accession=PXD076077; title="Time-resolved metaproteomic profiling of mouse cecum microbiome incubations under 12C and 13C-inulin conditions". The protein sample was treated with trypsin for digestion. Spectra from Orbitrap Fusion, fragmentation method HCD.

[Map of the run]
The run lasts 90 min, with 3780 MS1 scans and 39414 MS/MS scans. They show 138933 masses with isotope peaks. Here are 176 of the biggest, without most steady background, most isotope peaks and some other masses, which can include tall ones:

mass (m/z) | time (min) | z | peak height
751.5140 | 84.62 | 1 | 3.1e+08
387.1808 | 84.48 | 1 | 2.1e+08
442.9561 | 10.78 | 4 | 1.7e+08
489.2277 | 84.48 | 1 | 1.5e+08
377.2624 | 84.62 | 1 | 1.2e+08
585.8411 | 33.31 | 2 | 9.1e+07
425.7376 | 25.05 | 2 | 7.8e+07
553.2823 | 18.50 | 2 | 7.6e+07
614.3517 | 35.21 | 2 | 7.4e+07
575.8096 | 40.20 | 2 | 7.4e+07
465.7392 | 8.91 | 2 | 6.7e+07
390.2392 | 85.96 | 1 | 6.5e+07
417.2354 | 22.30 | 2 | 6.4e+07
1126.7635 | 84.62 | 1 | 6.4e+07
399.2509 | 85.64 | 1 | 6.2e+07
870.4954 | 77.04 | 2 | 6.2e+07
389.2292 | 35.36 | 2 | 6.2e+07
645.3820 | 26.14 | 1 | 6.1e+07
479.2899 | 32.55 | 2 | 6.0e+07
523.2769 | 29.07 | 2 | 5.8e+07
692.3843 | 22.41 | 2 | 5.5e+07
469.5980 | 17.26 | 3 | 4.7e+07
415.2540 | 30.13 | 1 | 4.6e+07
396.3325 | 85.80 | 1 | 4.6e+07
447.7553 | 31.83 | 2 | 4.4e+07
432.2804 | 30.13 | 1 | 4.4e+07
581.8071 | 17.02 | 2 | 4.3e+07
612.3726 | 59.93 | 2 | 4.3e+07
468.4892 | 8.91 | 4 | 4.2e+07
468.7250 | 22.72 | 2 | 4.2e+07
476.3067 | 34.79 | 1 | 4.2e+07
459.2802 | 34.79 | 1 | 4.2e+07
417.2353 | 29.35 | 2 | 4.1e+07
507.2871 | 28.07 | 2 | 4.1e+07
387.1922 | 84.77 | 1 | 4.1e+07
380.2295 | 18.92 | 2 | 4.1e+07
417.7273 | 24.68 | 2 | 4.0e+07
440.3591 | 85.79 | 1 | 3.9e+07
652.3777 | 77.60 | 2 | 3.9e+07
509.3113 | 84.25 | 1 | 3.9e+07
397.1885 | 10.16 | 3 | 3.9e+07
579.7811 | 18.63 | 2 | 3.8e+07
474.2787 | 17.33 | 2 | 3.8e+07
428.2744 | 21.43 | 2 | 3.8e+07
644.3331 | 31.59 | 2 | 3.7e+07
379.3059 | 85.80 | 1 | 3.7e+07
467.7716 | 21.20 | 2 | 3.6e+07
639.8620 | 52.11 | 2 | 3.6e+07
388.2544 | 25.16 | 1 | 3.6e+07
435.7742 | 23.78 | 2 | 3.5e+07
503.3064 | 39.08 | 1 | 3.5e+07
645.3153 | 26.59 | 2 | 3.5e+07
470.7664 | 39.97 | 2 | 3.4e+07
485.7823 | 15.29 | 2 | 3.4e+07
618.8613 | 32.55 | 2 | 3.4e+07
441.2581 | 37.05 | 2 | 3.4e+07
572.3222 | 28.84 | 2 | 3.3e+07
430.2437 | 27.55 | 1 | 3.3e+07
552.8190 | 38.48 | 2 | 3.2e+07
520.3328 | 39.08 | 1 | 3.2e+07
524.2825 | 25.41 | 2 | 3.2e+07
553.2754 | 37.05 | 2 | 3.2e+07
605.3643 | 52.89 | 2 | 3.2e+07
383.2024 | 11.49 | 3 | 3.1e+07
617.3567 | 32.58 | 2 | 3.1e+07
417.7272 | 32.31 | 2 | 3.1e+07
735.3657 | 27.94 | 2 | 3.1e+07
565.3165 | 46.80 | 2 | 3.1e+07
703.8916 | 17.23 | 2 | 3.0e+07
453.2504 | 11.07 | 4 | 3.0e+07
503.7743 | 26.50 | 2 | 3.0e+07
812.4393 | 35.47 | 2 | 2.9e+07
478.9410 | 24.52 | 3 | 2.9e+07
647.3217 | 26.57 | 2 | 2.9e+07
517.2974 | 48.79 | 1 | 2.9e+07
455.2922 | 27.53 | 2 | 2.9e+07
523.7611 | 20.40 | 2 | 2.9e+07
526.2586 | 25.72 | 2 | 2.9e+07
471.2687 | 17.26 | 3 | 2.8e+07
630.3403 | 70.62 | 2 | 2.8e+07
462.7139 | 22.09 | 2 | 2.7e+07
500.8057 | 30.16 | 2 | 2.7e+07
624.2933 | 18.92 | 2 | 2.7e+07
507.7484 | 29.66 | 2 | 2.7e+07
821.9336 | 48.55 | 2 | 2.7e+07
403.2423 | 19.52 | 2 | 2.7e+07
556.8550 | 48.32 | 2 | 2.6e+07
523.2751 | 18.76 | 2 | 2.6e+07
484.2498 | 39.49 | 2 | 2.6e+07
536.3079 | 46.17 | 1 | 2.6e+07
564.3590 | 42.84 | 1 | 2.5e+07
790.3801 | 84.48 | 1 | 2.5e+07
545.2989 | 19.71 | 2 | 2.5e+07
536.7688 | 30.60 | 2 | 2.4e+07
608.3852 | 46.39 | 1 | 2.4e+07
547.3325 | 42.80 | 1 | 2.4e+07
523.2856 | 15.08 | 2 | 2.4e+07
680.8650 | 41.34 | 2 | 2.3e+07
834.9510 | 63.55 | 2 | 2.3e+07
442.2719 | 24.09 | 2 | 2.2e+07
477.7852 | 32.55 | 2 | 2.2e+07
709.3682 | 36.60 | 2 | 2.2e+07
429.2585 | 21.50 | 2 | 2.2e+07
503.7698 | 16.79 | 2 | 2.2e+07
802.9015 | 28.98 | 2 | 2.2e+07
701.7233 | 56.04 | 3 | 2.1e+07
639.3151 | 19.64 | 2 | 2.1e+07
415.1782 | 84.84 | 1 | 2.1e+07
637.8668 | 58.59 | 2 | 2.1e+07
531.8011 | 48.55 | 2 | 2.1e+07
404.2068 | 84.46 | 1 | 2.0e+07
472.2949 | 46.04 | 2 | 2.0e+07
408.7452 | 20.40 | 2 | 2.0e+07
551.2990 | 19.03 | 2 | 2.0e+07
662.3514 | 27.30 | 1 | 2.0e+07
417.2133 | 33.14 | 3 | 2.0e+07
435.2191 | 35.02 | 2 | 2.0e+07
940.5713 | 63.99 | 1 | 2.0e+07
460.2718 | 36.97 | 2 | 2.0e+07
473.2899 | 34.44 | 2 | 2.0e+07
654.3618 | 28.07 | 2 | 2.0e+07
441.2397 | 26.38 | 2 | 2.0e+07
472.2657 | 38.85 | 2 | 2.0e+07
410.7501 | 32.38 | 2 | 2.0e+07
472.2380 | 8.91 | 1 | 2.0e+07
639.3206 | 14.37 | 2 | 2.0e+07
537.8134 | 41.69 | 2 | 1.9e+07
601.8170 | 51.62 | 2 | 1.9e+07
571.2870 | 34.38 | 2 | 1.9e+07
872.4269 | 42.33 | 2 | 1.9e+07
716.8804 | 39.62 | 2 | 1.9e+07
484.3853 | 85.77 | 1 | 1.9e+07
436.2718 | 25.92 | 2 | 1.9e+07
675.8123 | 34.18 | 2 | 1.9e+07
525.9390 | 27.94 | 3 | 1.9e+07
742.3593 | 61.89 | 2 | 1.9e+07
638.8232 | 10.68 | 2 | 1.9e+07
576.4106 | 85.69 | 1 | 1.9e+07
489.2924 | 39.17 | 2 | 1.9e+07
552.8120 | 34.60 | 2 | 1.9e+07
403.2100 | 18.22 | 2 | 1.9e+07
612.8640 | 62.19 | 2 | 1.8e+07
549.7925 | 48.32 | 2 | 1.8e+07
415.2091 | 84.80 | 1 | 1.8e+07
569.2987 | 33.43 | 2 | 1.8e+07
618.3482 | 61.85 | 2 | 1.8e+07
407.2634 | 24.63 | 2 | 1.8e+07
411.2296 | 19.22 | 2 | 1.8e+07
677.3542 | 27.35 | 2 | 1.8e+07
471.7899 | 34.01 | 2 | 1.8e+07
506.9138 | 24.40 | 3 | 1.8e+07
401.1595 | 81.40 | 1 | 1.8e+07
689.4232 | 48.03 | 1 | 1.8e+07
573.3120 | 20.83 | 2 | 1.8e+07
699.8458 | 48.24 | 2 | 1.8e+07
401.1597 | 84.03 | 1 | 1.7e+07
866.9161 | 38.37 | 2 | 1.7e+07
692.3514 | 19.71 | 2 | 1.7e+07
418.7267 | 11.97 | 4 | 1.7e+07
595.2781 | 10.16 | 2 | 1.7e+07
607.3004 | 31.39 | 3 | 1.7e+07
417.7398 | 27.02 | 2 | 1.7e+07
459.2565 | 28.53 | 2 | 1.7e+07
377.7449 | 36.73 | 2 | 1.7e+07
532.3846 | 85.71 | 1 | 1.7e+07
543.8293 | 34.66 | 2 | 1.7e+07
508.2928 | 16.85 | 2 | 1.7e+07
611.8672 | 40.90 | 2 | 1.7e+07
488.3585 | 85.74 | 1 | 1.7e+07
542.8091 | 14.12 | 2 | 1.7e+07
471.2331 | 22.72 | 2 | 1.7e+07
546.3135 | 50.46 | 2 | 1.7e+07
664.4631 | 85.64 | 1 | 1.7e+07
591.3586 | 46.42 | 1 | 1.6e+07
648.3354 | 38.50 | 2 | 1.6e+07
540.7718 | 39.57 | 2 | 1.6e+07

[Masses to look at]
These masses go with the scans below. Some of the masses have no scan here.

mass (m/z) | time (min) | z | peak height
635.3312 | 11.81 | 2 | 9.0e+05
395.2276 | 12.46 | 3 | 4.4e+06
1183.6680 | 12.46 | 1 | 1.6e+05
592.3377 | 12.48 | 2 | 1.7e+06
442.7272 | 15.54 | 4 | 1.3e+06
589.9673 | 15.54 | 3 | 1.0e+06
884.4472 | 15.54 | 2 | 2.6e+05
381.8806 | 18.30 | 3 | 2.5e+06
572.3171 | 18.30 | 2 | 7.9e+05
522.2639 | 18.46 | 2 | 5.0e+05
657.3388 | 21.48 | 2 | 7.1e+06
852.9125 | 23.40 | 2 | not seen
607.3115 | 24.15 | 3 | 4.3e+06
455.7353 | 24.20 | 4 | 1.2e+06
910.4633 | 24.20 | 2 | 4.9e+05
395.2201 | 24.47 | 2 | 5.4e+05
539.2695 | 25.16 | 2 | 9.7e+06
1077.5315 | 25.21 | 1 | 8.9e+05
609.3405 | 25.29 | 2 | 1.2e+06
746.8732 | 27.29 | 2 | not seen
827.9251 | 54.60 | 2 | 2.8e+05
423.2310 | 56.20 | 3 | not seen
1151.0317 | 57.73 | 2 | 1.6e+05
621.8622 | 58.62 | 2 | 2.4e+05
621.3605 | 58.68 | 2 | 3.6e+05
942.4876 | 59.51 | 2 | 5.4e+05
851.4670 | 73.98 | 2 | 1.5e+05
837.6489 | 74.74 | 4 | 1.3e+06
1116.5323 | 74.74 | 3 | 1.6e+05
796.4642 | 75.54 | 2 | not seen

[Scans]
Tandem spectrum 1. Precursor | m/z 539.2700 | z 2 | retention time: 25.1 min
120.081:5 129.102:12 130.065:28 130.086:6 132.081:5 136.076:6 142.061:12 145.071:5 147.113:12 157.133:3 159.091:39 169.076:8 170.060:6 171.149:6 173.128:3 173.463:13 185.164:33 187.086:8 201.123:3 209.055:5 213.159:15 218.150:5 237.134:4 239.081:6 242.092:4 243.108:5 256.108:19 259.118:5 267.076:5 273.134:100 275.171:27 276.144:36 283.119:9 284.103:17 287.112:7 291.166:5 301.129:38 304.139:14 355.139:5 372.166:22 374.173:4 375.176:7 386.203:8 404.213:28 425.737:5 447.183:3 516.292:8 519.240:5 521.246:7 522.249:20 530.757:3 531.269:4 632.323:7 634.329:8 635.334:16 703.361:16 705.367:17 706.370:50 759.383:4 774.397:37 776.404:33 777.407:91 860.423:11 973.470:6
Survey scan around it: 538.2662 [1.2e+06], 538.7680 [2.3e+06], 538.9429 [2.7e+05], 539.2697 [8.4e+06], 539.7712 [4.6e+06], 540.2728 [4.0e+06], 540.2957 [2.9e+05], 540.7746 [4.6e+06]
What each peak is: 147.113 y1 +K | 218.150 y2 +A | 275.171 y3 +G | 404.213 y4 +E | 519.240 y5 +D | 632.323 y6 +I | 703.361 y7 +A | 774.397 y8 +A | 301.129 b2 +NW | 372.166 b3 +A | 129.102 y1-H2O | 130.086 y1-NH3 | 201.123 y2-NH3 | 386.203 y4-H2O | 283.119 b2-H2O | 284.103 b2-NH3 | 355.139 b3-NH3 | 273.134 a2 | 159.091 Imm-W
Match: NWAAIDEGAK at M+3
Estimated confidence: secure

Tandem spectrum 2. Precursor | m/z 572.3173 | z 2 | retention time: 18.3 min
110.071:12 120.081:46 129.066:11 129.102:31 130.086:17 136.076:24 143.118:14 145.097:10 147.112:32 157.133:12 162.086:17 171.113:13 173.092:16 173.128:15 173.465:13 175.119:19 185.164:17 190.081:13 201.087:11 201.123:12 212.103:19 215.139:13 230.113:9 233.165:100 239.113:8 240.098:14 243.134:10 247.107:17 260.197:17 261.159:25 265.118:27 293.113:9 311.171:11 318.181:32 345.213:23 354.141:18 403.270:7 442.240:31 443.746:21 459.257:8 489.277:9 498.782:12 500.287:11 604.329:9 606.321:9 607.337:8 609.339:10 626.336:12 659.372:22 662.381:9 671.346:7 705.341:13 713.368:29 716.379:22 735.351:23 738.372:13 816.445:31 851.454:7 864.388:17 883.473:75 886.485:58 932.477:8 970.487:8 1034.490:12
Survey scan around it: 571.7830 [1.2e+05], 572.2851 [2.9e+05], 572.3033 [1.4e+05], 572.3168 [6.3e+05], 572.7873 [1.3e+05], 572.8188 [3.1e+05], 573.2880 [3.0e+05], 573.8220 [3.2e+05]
What each peak is: 175.119 y1 +R | 489.277 y4 +NTV | 626.336 y5 +H | 713.368 y6 +S | 883.473 y8 +GL | 442.240 y8^2+ | 498.782 y9^2+ +I | 261.159 b2 +FI | 318.181 b3 +G | 500.287 b5-H2O | 233.165 a2 | 110.071 Imm-H | 120.081 Imm-F
Match: FIGLSHNTVR
Estimated confidence: secure

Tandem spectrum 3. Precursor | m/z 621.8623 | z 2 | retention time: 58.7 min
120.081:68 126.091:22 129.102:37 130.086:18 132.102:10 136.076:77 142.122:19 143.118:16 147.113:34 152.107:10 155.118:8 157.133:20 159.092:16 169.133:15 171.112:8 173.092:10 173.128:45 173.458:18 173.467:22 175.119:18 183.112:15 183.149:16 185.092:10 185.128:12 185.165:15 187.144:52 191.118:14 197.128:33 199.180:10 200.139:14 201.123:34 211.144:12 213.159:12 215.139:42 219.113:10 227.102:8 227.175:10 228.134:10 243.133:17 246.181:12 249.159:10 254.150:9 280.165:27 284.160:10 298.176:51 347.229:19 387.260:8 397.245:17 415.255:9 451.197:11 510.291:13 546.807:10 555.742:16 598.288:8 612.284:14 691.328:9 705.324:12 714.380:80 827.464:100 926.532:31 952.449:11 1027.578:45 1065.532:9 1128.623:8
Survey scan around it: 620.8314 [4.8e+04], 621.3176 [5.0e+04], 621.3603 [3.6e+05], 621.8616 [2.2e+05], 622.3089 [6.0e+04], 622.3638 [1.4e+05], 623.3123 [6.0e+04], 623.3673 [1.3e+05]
What each peak is: 147.113 y1 +K | 246.181 y2 +V | 347.229 y3 +T | 510.291 y4 +Y | 714.380 y6 +GF | 827.464 y7 +L | 926.532 y8 +V | 1027.578 y9 +T | 1128.623 y10 +T | 215.139 b2 +LT | 415.255 b4 +TV | 129.102 y1-H2O | 130.086 y1-NH3 | 197.128 b2-H2O | 298.176 b3-H2O | 397.245 b4-H2O | 187.144 a2 | 387.260 a4 | 143.118 int. LG-CO | 171.112 int. LG | 173.128 int. TV-CO | 183.112 int. TV-H2O | 185.165 int. VL-CO | 201.123 int. TV | 213.159 int. VL | 120.081 Imm-F | 136.076 Imm-Y
Match: LTTVLGFYTVK at M+1
Estimated confidence: secure

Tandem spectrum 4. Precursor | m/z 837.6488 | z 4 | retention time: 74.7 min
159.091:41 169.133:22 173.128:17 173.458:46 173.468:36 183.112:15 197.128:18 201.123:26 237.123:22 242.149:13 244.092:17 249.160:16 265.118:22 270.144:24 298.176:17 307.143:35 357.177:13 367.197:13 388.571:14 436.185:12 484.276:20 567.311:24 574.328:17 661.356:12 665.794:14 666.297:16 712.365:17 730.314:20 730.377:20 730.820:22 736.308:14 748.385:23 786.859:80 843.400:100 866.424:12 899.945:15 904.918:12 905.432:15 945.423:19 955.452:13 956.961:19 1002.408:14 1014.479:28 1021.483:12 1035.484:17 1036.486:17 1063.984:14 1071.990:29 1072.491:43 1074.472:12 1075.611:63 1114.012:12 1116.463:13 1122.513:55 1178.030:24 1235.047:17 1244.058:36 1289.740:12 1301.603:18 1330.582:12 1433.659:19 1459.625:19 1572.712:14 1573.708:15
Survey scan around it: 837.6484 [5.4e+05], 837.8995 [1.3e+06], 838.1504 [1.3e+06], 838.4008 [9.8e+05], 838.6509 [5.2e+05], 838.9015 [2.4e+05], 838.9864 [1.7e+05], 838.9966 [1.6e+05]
What each peak is: 307.143 y2 +C[Carbamidomethyl]K | 436.185 y3 +E | 736.308 y5 +HY | 1002.408 y7 +HE | 1330.582 y10 +TLN | 665.794 y10^2+ | 1459.625 y11 +E | 730.314 y11^2+ | 1572.712 y12 +I | 786.859 y12^2+ | 843.400 y13^2+ +I | 899.945 y14^2+ +I | 956.961 y15^2+ +N | 1014.479 y16^2+ +D | 1071.990 y17^2+ +D | 1122.513 y18^2+ +T | 1244.058 y20^2+ +DQ | 201.123 b2 +LS | 484.276 b5 +SPV | 748.385 b7 +TY | 1178.030 y19-NH3^2+ | 1235.047 y20-H2O^2+ | 183.112 b2-H2O | 270.144 b3-H2O | 367.197 b4-H2O | 567.311 b6-H2O | 730.377 b7-H2O | 173.128 a2 | 169.133 int. PV-CO | 197.128 int. PV | 237.123 int. TY-CO | 244.092 int. DQ | 265.118 int. TY | 298.176 int. PVT | 357.177 int. IDQ | 666.297 y10^2+ iso1 | 730.820 y11^2+ iso1 | 1072.491 y17^2+ iso1 | 1573.708 y12 iso1
Match: LSSPVTYIDQTDDNIIIETLNHEHYEC[Carbamidomethyl]K
Estimated confidence: secure

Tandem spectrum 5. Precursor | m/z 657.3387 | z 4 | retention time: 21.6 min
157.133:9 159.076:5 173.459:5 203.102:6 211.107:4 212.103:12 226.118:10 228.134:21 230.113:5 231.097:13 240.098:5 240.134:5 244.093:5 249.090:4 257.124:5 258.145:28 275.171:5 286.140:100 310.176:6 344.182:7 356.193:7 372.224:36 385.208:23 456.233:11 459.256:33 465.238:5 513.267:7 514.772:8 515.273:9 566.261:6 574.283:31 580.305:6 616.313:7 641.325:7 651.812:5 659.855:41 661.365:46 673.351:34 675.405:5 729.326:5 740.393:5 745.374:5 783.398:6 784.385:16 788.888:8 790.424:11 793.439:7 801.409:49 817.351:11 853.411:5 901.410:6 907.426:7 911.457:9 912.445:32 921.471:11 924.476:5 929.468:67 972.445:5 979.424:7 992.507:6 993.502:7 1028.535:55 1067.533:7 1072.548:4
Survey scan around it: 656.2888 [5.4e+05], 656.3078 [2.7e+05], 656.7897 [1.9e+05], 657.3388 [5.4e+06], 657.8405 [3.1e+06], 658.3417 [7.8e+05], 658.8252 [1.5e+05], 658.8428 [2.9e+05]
What each peak is: no ion series assigned
Match: unidentified
Some peaks fit a peptide that may have been co-isolated: DGIVQQVDSPQK [z=2] - 275.171 y2 | 286.140 b3 | 372.224 y3 | 385.208 b4 | 459.256 y4 | 513.267 b5 | 574.283 y5 | 641.325 b6 | 673.351 y6 | 740.393 b7 | 801.409 y7 | 929.468 y8 | 1028.535 y9

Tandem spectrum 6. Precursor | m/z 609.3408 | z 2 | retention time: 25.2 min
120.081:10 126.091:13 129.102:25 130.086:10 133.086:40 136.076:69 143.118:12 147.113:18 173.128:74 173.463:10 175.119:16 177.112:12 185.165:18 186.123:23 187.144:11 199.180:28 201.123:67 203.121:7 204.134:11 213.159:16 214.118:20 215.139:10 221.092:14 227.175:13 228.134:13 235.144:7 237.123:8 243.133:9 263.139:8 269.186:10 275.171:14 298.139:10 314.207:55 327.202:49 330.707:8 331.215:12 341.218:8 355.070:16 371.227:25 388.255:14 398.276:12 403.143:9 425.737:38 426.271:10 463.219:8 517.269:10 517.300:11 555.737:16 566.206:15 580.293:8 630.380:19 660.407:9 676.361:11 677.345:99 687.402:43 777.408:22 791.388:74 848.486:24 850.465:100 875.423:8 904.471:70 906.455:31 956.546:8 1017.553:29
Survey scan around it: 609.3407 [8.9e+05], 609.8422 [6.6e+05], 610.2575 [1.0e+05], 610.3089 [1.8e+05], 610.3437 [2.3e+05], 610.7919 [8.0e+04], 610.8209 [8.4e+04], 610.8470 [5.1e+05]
What each peak is: 147.113 y1 +K | 580.293 y6 | 677.345 y7 +P | 791.388 y8 +N | 904.471 y9 +I | 1017.553 y10 +I | 201.123 b2 +SL | 314.207 b3 +I | 129.102 y1-H2O | 130.086 y1-NH3 | 173.128 a2 | 341.218 int. IIN
Match: SLIINPGSTSTK
Estimated confidence: probable

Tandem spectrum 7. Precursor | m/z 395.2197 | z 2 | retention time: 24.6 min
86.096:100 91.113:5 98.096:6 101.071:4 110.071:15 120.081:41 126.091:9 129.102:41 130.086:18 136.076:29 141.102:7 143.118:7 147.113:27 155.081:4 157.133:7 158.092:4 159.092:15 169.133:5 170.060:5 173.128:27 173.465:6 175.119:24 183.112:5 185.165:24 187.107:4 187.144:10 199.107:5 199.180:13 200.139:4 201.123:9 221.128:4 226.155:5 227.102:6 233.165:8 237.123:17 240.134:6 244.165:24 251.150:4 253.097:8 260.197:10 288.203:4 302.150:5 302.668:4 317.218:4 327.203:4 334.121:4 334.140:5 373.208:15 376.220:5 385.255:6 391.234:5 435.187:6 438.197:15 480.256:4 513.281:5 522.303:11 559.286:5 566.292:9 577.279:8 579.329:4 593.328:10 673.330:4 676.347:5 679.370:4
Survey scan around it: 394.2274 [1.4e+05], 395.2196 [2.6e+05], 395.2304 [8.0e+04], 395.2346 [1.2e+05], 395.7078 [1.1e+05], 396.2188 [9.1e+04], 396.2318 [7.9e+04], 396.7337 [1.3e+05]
What each peak is: no ion series assigned
Match: no confident match

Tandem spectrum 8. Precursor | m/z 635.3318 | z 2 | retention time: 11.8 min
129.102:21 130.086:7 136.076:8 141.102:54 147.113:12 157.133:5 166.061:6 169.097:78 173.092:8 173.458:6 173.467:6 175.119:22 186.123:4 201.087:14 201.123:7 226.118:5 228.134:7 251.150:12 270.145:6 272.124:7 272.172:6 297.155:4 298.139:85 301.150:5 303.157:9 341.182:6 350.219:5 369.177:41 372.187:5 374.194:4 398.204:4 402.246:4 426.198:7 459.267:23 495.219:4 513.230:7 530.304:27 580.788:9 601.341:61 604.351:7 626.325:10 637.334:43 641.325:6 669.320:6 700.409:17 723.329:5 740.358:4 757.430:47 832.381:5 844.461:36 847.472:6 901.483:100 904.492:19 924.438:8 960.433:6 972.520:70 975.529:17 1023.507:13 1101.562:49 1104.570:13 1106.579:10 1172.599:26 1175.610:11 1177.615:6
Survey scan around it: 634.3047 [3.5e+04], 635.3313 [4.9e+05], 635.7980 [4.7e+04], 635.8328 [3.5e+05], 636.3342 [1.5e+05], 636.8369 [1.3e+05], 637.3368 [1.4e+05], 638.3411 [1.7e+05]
What each peak is: 175.119 y1 +R | 402.246 y4 +GAV | 459.267 y5 +G | 530.304 y6 +A | 601.341 y7 +A | 700.409 y8 +V | 757.430 y9 +G | 844.461 y10 +S | 901.483 y11 +G | 972.520 y12 +A | 1101.562 y13 +E | 1172.599 y14 +A | 169.097 b2 +PA | 298.139 b3 +E | 369.177 b4 +A | 426.198 b5 +G | 513.230 b6 +S | 669.320 b8 +GV | 740.358 b9 +A | 495.219 b6-H2O | 141.102 a2 | 270.145 a3 | 341.182 a4 | 398.204 a5 | 641.325 a8 | 626.325 precursor-H2O^2+ | 173.092 int. AE-CO | 201.087 int. AE | 228.134 int. GVA | 272.124 int. AEA | 301.150 int. GSGV
Match: PAEAGSGVAAGGAVR
Estimated confidence: secure

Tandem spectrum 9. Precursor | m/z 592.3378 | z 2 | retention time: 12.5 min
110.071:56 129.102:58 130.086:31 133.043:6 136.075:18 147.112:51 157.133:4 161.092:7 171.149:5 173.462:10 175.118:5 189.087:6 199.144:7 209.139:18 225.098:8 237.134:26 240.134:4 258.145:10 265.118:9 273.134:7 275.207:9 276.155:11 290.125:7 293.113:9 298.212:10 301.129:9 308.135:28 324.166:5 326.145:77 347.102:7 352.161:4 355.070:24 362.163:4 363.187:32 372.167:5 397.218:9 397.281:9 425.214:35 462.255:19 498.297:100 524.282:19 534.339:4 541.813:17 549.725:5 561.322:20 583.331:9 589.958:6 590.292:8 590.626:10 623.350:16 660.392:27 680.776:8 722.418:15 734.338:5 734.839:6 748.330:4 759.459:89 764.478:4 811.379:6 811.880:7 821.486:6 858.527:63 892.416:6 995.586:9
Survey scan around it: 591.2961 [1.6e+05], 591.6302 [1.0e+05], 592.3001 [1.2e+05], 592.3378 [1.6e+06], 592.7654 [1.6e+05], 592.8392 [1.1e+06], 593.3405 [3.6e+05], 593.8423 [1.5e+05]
What each peak is: 147.112 y1 +K | 276.155 y2 +E | 363.187 y3 +S | 462.255 y4 +V | 561.322 y5 +V | 660.392 y6 +V | 759.459 y7 +V | 858.527 y8 +V | 995.586 y9 +H | 498.297 y9^2+ | 541.813 y10^2+ +S | 189.087 b2 +TS | 326.145 b3 +H | 425.214 b4 +V | 524.282 b5 +V | 623.350 b6 +V | 722.418 b7 +V | 821.486 b8 +V | 129.102 y1-H2O | 130.086 y1-NH3 | 258.145 y2-H2O | 308.135 b3-H2O | 161.092 a2 | 397.218 a4 | 583.331 precursor-H2O^2+ | 171.149 int. VV-CO | 199.144 int. VV | 209.139 int. HV-CO | 225.098 int. SH | 237.134 int. HV | 298.212 int. VVV | 324.166 int. SHV | 397.281 int. VVVV | 110.071 Imm-H
Match: TSHVVVVVSEK
Estimated confidence: secure

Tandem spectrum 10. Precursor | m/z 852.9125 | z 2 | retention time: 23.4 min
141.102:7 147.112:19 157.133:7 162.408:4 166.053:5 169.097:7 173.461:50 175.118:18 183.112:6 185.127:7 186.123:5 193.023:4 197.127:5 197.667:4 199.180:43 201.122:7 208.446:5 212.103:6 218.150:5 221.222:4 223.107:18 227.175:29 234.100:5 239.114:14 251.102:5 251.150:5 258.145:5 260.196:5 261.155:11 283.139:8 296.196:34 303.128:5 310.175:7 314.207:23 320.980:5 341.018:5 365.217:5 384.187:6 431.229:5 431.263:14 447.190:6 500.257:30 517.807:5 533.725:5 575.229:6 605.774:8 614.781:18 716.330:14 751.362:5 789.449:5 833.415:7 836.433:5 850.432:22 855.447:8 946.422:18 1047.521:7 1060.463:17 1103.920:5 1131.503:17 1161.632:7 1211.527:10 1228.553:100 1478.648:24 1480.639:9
What each peak is: 175.118 y1 +R | 500.257 y4 +PNN | 716.330 y6 +SE | 946.422 y8 +TE | 1060.463 y9 +N | 1131.503 y10 +A | 1228.553 y11 +P | 614.781 y11^2+ | 1478.648 y13 +SY | 227.175 b2 +LI | 314.207 b3 +S | 1211.527 y11-NH3 | 605.774 y11-H2O^2+ | 296.196 b3-H2O | 199.180 a2 | 141.102 int. PA-CO | 169.097 int. PA | 183.112 int. IS-H2O | 201.122 int. IS | 212.103 int. PN | 223.107 int. SY-CO | 251.102 int. SY | 283.139 int. PAN | 384.187 int. PANT
Match: LISYPANTESEPNNR
Estimated confidence: secure

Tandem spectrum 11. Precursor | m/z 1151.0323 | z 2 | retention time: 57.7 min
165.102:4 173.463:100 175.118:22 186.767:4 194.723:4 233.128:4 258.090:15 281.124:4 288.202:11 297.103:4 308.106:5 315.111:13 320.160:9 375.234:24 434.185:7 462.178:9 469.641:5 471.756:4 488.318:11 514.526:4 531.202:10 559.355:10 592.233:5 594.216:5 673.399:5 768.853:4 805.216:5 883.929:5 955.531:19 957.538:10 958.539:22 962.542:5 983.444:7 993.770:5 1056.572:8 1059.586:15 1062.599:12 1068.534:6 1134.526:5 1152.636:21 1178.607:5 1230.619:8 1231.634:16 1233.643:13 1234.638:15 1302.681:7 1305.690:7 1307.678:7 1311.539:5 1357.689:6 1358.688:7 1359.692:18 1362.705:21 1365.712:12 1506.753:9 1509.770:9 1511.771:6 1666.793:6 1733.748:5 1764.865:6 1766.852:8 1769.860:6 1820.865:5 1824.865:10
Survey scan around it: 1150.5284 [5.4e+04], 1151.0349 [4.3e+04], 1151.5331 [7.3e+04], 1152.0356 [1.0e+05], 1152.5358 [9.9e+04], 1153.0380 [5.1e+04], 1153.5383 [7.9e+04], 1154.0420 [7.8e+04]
What each peak is: no ion series assigned
Match: unassigned

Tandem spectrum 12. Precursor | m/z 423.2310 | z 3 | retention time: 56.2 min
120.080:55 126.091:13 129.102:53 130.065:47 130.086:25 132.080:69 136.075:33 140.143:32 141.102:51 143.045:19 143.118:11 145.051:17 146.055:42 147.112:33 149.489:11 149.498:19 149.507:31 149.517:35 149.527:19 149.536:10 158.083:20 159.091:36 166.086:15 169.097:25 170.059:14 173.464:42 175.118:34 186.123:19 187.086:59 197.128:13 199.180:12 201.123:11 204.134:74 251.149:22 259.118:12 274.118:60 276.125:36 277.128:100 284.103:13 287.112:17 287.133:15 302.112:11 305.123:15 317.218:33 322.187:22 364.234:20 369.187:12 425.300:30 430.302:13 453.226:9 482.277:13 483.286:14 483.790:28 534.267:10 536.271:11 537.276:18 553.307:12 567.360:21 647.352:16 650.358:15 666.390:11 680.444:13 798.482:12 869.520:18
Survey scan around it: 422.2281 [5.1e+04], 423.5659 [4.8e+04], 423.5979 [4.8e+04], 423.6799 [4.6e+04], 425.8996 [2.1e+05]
What each peak is: 147.112 y1 +K | 204.134 y2 +G | 317.218 y3 +I | 430.302 y4 +L | 567.360 y5 +H | 680.444 y6 +L | 302.112 b2 +DW | 129.102 y1-H2O | 130.086 y1-NH3 | 186.123 y2-H2O | 284.103 b2-H2O | 274.118 a2 | 364.234 int. LHL | 534.267 int. PADLH | 647.352 int. PADLHL | 159.091 Imm-W
Match: DWPADLHLIGK at M+3
Estimated confidence: secure

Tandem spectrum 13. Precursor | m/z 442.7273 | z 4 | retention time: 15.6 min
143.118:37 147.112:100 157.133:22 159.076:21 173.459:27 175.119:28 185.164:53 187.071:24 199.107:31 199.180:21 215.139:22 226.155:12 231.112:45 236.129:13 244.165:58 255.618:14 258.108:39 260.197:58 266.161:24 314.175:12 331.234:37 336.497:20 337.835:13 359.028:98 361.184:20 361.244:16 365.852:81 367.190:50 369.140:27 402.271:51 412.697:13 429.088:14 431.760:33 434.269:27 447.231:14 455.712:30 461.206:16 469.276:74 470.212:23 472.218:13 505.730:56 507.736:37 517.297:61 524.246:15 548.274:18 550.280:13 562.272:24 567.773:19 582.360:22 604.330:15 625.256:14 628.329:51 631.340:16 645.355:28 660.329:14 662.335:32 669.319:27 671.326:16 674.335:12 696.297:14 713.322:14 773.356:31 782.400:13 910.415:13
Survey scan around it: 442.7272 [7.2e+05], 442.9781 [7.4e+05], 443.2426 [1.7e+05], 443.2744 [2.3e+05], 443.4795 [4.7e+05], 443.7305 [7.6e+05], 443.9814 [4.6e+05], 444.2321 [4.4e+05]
What each peak is: 147.112 y1 +K | 260.197 y2 +I | 331.234 y3 +A | 402.271 y4 +A | 517.297 y5 +D | 645.355 y6 +Q | 266.161 b2 +HK | 255.618 b4^2+ +ED | 625.256 b5 +D | 696.297 b6 +A | 412.697 b7^2+ +K | 470.212 b8^2+ +D | 505.730 b9^2+ +A | 562.272 b10^2+ +I | 628.329 y6-NH3 | 314.175 y6-H2O^2+ | 461.206 b8-H2O^2+ | 258.108 int. DAA
Match: HKEDDAKDAIQDAAIK
Estimated confidence: secure

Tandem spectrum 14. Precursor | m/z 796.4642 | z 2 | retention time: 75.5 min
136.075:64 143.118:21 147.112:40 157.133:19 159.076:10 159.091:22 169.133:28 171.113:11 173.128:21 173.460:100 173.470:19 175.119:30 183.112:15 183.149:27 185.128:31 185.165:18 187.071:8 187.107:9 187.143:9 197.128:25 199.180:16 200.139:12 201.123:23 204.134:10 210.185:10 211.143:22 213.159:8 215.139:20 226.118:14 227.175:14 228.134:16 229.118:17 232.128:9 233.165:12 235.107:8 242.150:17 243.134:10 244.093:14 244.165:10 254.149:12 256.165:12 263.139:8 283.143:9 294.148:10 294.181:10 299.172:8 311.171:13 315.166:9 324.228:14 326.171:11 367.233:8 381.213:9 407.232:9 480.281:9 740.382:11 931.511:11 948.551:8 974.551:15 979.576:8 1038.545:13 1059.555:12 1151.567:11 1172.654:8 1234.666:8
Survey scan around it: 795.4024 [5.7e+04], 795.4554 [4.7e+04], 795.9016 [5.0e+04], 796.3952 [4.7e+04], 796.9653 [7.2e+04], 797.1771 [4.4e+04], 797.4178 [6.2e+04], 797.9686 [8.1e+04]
What each peak is: 147.112 y1 +K | 381.213 y3 +AY | 480.281 y4 +V | 948.551 y8 | 185.128 b2 +LA | 256.165 b3 +A | 157.133 a2 | 136.075 Imm-Y
Match: LAAFQIQNLLVAYK
Estimated confidence: probable

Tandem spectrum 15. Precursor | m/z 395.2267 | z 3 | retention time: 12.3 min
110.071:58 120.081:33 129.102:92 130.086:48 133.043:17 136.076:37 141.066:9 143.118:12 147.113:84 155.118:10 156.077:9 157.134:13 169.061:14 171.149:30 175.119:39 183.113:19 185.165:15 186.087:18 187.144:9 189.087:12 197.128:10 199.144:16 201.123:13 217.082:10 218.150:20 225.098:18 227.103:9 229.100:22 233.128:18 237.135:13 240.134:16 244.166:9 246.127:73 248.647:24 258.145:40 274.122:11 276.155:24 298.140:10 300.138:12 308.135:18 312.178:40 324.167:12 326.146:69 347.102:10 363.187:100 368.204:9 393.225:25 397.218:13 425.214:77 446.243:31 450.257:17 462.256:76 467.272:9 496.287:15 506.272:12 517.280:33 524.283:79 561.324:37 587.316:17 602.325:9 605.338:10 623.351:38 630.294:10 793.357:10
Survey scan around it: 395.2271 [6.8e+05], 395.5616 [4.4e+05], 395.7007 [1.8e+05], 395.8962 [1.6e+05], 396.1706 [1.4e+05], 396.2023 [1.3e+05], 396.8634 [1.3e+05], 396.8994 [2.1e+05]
The same neutral mass as scan 9, in a different charge state and at about the same time. Shared peaks include scan 9's b4, b5, b6, y1, y2, y3, y4 and y5.
What each peak is: 147.113 y1 +K | 276.155 y2 +E | 363.187 y3 +S | 462.256 y4 +V | 561.324 y5 +V | 189.087 b2 +TS | 326.146 b3 +H | 425.214 b4 +V | 524.283 b5 +V | 623.351 b6 +V | 312.178 b6^2+ | 129.102 y1-H2O | 130.086 y1-NH3 | 258.145 y2-H2O | 308.135 b3-H2O | 506.272 b5-H2O | 605.338 b6-H2O | 397.218 a4 | 496.287 a5 | 171.149 int. VV-CO | 199.144 int. VV | 217.082 int. SE | 225.098 int. SH | 237.135 int. HV | 324.167 int. SHV | 110.071 Imm-H
Match: TSHVVVVVSEK
Estimated confidence: secure

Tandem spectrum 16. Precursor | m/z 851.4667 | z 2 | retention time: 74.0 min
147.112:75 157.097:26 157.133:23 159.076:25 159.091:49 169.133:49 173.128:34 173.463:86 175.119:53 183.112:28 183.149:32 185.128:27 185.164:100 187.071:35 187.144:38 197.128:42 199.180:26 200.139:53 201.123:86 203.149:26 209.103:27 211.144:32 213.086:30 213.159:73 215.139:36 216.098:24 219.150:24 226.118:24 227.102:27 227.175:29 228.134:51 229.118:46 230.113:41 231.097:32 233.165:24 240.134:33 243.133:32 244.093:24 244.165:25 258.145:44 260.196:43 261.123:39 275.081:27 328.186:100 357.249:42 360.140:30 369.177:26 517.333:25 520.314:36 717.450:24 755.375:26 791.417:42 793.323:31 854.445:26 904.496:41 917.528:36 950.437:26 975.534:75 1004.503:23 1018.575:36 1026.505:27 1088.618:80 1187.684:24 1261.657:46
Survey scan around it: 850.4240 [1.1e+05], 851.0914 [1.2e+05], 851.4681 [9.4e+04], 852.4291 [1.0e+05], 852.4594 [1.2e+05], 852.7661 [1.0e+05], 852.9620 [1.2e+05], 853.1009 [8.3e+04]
What each peak is: 147.112 y1 +K | 260.196 y2 +L | 517.333 y5 +SAV | 717.450 y7 +SI | 917.528 y9 +AE | 1018.575 y10 +T | 1261.657 y12 +DQ | 213.159 b2 +IV | 328.186 b3 +D | 185.164 a2 | 240.134 int. SAV-H2O | 258.145 int. SAV
Match: IVDIDQTAESISAVLK
Estimated confidence: secure

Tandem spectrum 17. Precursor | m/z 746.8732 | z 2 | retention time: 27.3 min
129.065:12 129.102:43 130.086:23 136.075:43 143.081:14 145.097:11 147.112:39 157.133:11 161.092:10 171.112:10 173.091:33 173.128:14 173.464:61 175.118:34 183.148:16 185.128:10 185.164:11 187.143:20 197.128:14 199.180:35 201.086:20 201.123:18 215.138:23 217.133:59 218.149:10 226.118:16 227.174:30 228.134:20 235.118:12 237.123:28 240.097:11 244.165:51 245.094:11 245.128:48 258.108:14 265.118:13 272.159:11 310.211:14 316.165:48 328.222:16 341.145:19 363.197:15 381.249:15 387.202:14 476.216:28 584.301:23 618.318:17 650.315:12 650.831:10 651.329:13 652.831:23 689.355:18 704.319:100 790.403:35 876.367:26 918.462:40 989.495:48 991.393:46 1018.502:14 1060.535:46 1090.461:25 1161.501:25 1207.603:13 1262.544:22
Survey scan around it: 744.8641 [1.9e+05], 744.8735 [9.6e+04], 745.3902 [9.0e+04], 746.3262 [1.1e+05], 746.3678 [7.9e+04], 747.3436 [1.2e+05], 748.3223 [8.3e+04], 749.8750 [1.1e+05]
What each peak is: 175.118 y1 +R | 618.318 y6 | 689.355 y7 +A | 790.403 y8 +T | 918.462 y9 +Q | 989.495 y10 +A | 1060.535 y11 +A | 1207.603 y12 +F | 652.831 y13^2+ +P | 161.092 a2
Match: STPFAAQTAAETAAR
Estimated confidence: secure

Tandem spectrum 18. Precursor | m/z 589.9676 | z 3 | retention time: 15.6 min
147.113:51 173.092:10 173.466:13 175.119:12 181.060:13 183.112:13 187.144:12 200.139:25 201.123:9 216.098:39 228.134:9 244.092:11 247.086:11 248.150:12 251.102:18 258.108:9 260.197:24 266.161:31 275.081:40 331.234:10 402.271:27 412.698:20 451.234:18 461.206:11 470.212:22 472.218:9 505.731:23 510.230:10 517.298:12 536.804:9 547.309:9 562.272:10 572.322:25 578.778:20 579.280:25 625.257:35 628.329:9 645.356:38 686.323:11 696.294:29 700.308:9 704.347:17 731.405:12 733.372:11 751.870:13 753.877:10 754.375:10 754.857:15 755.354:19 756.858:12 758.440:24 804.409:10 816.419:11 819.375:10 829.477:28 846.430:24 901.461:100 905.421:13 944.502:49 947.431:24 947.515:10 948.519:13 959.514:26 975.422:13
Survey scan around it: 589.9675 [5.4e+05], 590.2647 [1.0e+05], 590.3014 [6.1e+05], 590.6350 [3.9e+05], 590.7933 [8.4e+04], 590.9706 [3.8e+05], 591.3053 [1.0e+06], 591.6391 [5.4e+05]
Same neutral mass as scan 13, at another charge and at about the same time. Recurring here: scan 13's b9^2+, b10^2+, y1, y2, y3, y4, y5 and y6.
What each peak is: 147.113 y1 +K | 260.197 y2 +I | 331.234 y3 +A | 402.271 y4 +A | 517.298 y5 +D | 645.356 y6 +Q | 758.440 y7 +I | 829.477 y8 +A | 944.502 y9 +D | 536.804 y10^2+ +K | 572.322 y11^2+ +A | 751.870 y14^2+ +EDD | 266.161 b2 +HK | 510.230 b4 +ED | 625.257 b5 +D | 696.294 b6 +A | 412.698 b7^2+ +K | 470.212 b8^2+ +D | 505.731 b9^2+ +A | 562.272 b10^2+ +I | 754.857 b14^2+ | 628.329 y6-NH3 | 248.150 b2-H2O | 461.206 b8-H2O^2+ | 200.139 int. AK | 216.098 int. QD-CO | 244.092 int. QD | 258.108 int. DAA | 755.354 b14^2+ iso1
Match: HKEDDAKDAIQDAAIK
Estimated confidence: secure

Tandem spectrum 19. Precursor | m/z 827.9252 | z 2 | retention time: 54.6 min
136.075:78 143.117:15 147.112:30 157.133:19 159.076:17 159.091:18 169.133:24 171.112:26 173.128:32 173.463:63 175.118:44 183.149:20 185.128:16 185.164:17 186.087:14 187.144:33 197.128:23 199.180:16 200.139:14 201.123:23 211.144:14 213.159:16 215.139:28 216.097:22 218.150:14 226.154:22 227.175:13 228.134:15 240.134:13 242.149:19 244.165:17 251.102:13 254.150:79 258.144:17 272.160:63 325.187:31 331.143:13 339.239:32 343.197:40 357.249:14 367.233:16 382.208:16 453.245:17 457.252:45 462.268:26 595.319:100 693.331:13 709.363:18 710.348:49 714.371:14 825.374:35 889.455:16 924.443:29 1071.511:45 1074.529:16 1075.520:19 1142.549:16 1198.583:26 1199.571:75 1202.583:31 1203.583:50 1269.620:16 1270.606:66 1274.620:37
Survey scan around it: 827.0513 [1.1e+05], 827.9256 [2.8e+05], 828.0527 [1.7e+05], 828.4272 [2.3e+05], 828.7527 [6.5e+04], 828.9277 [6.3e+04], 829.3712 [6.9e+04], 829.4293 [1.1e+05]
What each peak is: 175.118 y1 +R | 595.319 y5 | 710.348 y6 +N[Deamidated] | 825.374 y7 +D | 924.443 y8 +V | 1071.511 y9 +F | 1142.549 y10 +A | 1199.571 y11 +G | 1270.606 y12 +A | 171.112 b2 +IG | 272.160 b3 +T | 254.150 b3-H2O | 367.233 b4-H2O | 143.117 a2 | 244.165 a3 | 157.133 int. IA-CO | 159.076 int. GT | 173.128 int. VT-CO | 185.128 int. IA | 187.144 int. TI-CO | 197.128 int. TI-H2O | 201.123 int. VT | 215.139 int. TI | 242.149 int. IAG | 343.197 int. GTIA | 136.075 Imm-Y
Match: IGTIAGAFVDN[Deamidated]GYVTR
Estimated confidence: secure

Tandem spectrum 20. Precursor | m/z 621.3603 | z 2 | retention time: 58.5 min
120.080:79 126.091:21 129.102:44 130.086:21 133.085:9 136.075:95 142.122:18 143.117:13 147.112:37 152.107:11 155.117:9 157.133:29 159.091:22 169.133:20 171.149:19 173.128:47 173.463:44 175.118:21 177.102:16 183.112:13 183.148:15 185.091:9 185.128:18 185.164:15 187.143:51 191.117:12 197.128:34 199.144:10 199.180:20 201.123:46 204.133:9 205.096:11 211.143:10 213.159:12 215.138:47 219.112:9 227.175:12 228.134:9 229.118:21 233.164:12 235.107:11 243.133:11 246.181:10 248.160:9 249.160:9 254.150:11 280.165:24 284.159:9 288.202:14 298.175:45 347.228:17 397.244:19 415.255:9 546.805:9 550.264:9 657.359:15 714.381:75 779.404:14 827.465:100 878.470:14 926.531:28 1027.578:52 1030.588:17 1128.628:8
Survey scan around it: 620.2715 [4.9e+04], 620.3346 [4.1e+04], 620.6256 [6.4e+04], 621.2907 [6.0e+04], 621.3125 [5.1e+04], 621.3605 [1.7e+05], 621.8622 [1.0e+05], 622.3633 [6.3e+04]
What each peak is: 147.112 y1 +K | 246.181 y2 +V | 347.228 y3 +T | 657.359 y5 +FY | 714.381 y6 +G | 827.465 y7 +L | 926.531 y8 +V | 1027.578 y9 +T | 1128.628 y10 +T | 215.138 b2 +LT | 415.255 b4 +TV | 129.102 y1-H2O | 130.086 y1-NH3 | 197.128 b2-H2O | 298.175 b3-H2O | 397.244 b4-H2O | 187.143 a2 | 173.128 int. TV-CO | 177.102 int. GF-CO | 183.112 int. TV-H2O | 185.164 int. VL-CO | 201.123 int. TV | 205.096 int. GF | 213.159 int. VL | 120.080 Imm-F | 136.075 Imm-Y
Match: LTTVLGFYTVK
Estimated confidence: secure

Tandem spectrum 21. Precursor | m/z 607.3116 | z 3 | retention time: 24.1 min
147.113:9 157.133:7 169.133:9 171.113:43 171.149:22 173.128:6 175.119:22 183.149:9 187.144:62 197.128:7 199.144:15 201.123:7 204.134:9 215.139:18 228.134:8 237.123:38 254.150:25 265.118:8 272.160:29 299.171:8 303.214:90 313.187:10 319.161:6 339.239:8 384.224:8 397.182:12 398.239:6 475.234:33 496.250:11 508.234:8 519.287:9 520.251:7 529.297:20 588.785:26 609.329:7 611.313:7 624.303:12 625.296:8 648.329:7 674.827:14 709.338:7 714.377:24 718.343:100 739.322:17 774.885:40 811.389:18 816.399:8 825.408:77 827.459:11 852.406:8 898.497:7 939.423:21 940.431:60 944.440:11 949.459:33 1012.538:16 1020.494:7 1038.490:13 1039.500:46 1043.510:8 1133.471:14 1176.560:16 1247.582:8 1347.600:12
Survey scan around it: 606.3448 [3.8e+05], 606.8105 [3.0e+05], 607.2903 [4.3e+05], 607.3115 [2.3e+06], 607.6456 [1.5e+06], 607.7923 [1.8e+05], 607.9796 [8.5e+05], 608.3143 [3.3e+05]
What each peak is: 175.119 y1 +R | 303.214 y2 +K | 519.287 y4 +TD | 648.329 y5 +E | 811.389 y6 +Y | 940.431 y7 +E | 1039.500 y8 +V | 520.251 y8^2+ | 1176.560 y9 +H | 588.785 y9^2+ | 624.303 y10^2+ +A | 674.827 y11^2+ +T | 718.343 y12^2+ +S | 774.885 y13^2+ +I | 825.408 y14^2+ +T | 171.113 b2 +GI | 272.160 b3 +T | 709.338 y12-H2O^2+ | 816.399 y14-H2O^2+ | 254.150 b3-H2O | 173.128 int. IS-CO | 187.144 int. IT-CO | 197.128 int. IT-H2O | 201.123 int. IS | 215.139 int. IT | 397.182 int. STAH
Match: GITISTAHVEYETDKR
Estimated confidence: secure

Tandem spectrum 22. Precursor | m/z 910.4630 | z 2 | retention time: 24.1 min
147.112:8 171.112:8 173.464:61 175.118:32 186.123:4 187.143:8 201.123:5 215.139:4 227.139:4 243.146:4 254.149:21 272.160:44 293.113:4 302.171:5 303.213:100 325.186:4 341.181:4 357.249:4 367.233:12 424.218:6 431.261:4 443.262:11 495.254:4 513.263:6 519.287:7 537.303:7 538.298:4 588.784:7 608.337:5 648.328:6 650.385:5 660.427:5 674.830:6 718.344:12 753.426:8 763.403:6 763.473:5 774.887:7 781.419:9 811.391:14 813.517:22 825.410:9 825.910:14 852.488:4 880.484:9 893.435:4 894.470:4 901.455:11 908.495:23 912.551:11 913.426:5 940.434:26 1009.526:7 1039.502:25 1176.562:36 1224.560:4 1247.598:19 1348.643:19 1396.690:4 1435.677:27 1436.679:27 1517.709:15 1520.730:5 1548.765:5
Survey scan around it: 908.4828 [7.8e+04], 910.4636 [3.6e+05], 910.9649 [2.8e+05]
Same neutral mass as scan 21, at another charge and at about the same time. Recurring here: scan 21's y7, y8, y9, y9^2+, y11^2+, y12^2+, y13^2+ and y14^2+.
What each peak is: 175.118 y1 +R | 303.213 y2 +K | 519.287 y4 +TD | 648.328 y5 +E | 811.391 y6 +Y | 940.434 y7 +E | 1039.502 y8 +V | 1176.562 y9 +H | 588.784 y9^2+ | 1247.598 y10 +A | 1348.643 y11 +T | 674.830 y11^2+ | 1435.677 y12 +S | 718.344 y12^2+ | 1548.765 y13 +I | 774.887 y13^2+ | 825.410 y14^2+ +T | 171.112 b2 +GI | 272.160 b3 +T | 781.419 b8 | 880.484 b9 +V | 1009.526 b10 +E | 1517.709 b14 | 254.149 b3-H2O | 367.233 b4-H2O | 763.403 b8-H2O | 753.426 a8 | 852.488 a9 | 901.455 precursor-H2O^2+ | 187.143 int. IT-CO | 201.123 int. IS | 215.139 int. IT | 293.113 int. EY | 302.171 int. TIS | 825.910 y14^2+ iso1 | 1436.679 y12 iso1
Match: GITISTAHVEYETDKR
Estimated confidence: secure

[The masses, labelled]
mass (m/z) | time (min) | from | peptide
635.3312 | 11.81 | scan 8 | PAEAGSGVAAGGAVR
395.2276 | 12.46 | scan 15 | TSHVVVVVSEK
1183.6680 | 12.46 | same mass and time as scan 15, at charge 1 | TSHVVVVVSEK
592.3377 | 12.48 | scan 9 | TSHVVVVVSEK
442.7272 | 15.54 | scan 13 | HKEDDAKDAIQDAAIK
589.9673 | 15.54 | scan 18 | HKEDDAKDAIQDAAIK
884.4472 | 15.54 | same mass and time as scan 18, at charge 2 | HKEDDAKDAIQDAAIK
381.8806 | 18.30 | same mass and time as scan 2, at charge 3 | FIGLSHNTVR
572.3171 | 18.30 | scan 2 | FIGLSHNTVR
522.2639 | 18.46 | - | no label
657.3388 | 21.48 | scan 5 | no label
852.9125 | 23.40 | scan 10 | LISYPANTESEPNNR
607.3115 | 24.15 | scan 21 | GITISTAHVEYETDKR
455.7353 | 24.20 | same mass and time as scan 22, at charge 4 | GITISTAHVEYETDKR
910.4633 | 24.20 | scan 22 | GITISTAHVEYETDKR
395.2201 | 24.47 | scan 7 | no label
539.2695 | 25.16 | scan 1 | NWAAIDEGAK at M+3
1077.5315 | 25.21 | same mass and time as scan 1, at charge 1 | NWAAIDEGAK at M+3
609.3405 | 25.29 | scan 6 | SLIINPGSTSTK
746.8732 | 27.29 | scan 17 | STPFAAQTAAETAAR
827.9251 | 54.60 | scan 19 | IGTIAGAFVDN[Deamidated]GYVTR
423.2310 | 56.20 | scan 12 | DWPADLHLIGK at M+3
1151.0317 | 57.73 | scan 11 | no label
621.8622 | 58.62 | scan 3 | LTTVLGFYTVK at M+1
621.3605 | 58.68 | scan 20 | LTTVLGFYTVK
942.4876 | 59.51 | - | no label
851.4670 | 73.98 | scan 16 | IVDIDQTAESISAVLK
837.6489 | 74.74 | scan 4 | LSSPVTYIDQTDDNIIIETLNHEHYEC[Carbamidomethyl]K
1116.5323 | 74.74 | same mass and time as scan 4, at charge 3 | LSSPVTYIDQTDDNIIIETLNHEHYEC[Carbamidomethyl]K
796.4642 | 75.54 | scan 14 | LAAFQIQNLLVAYK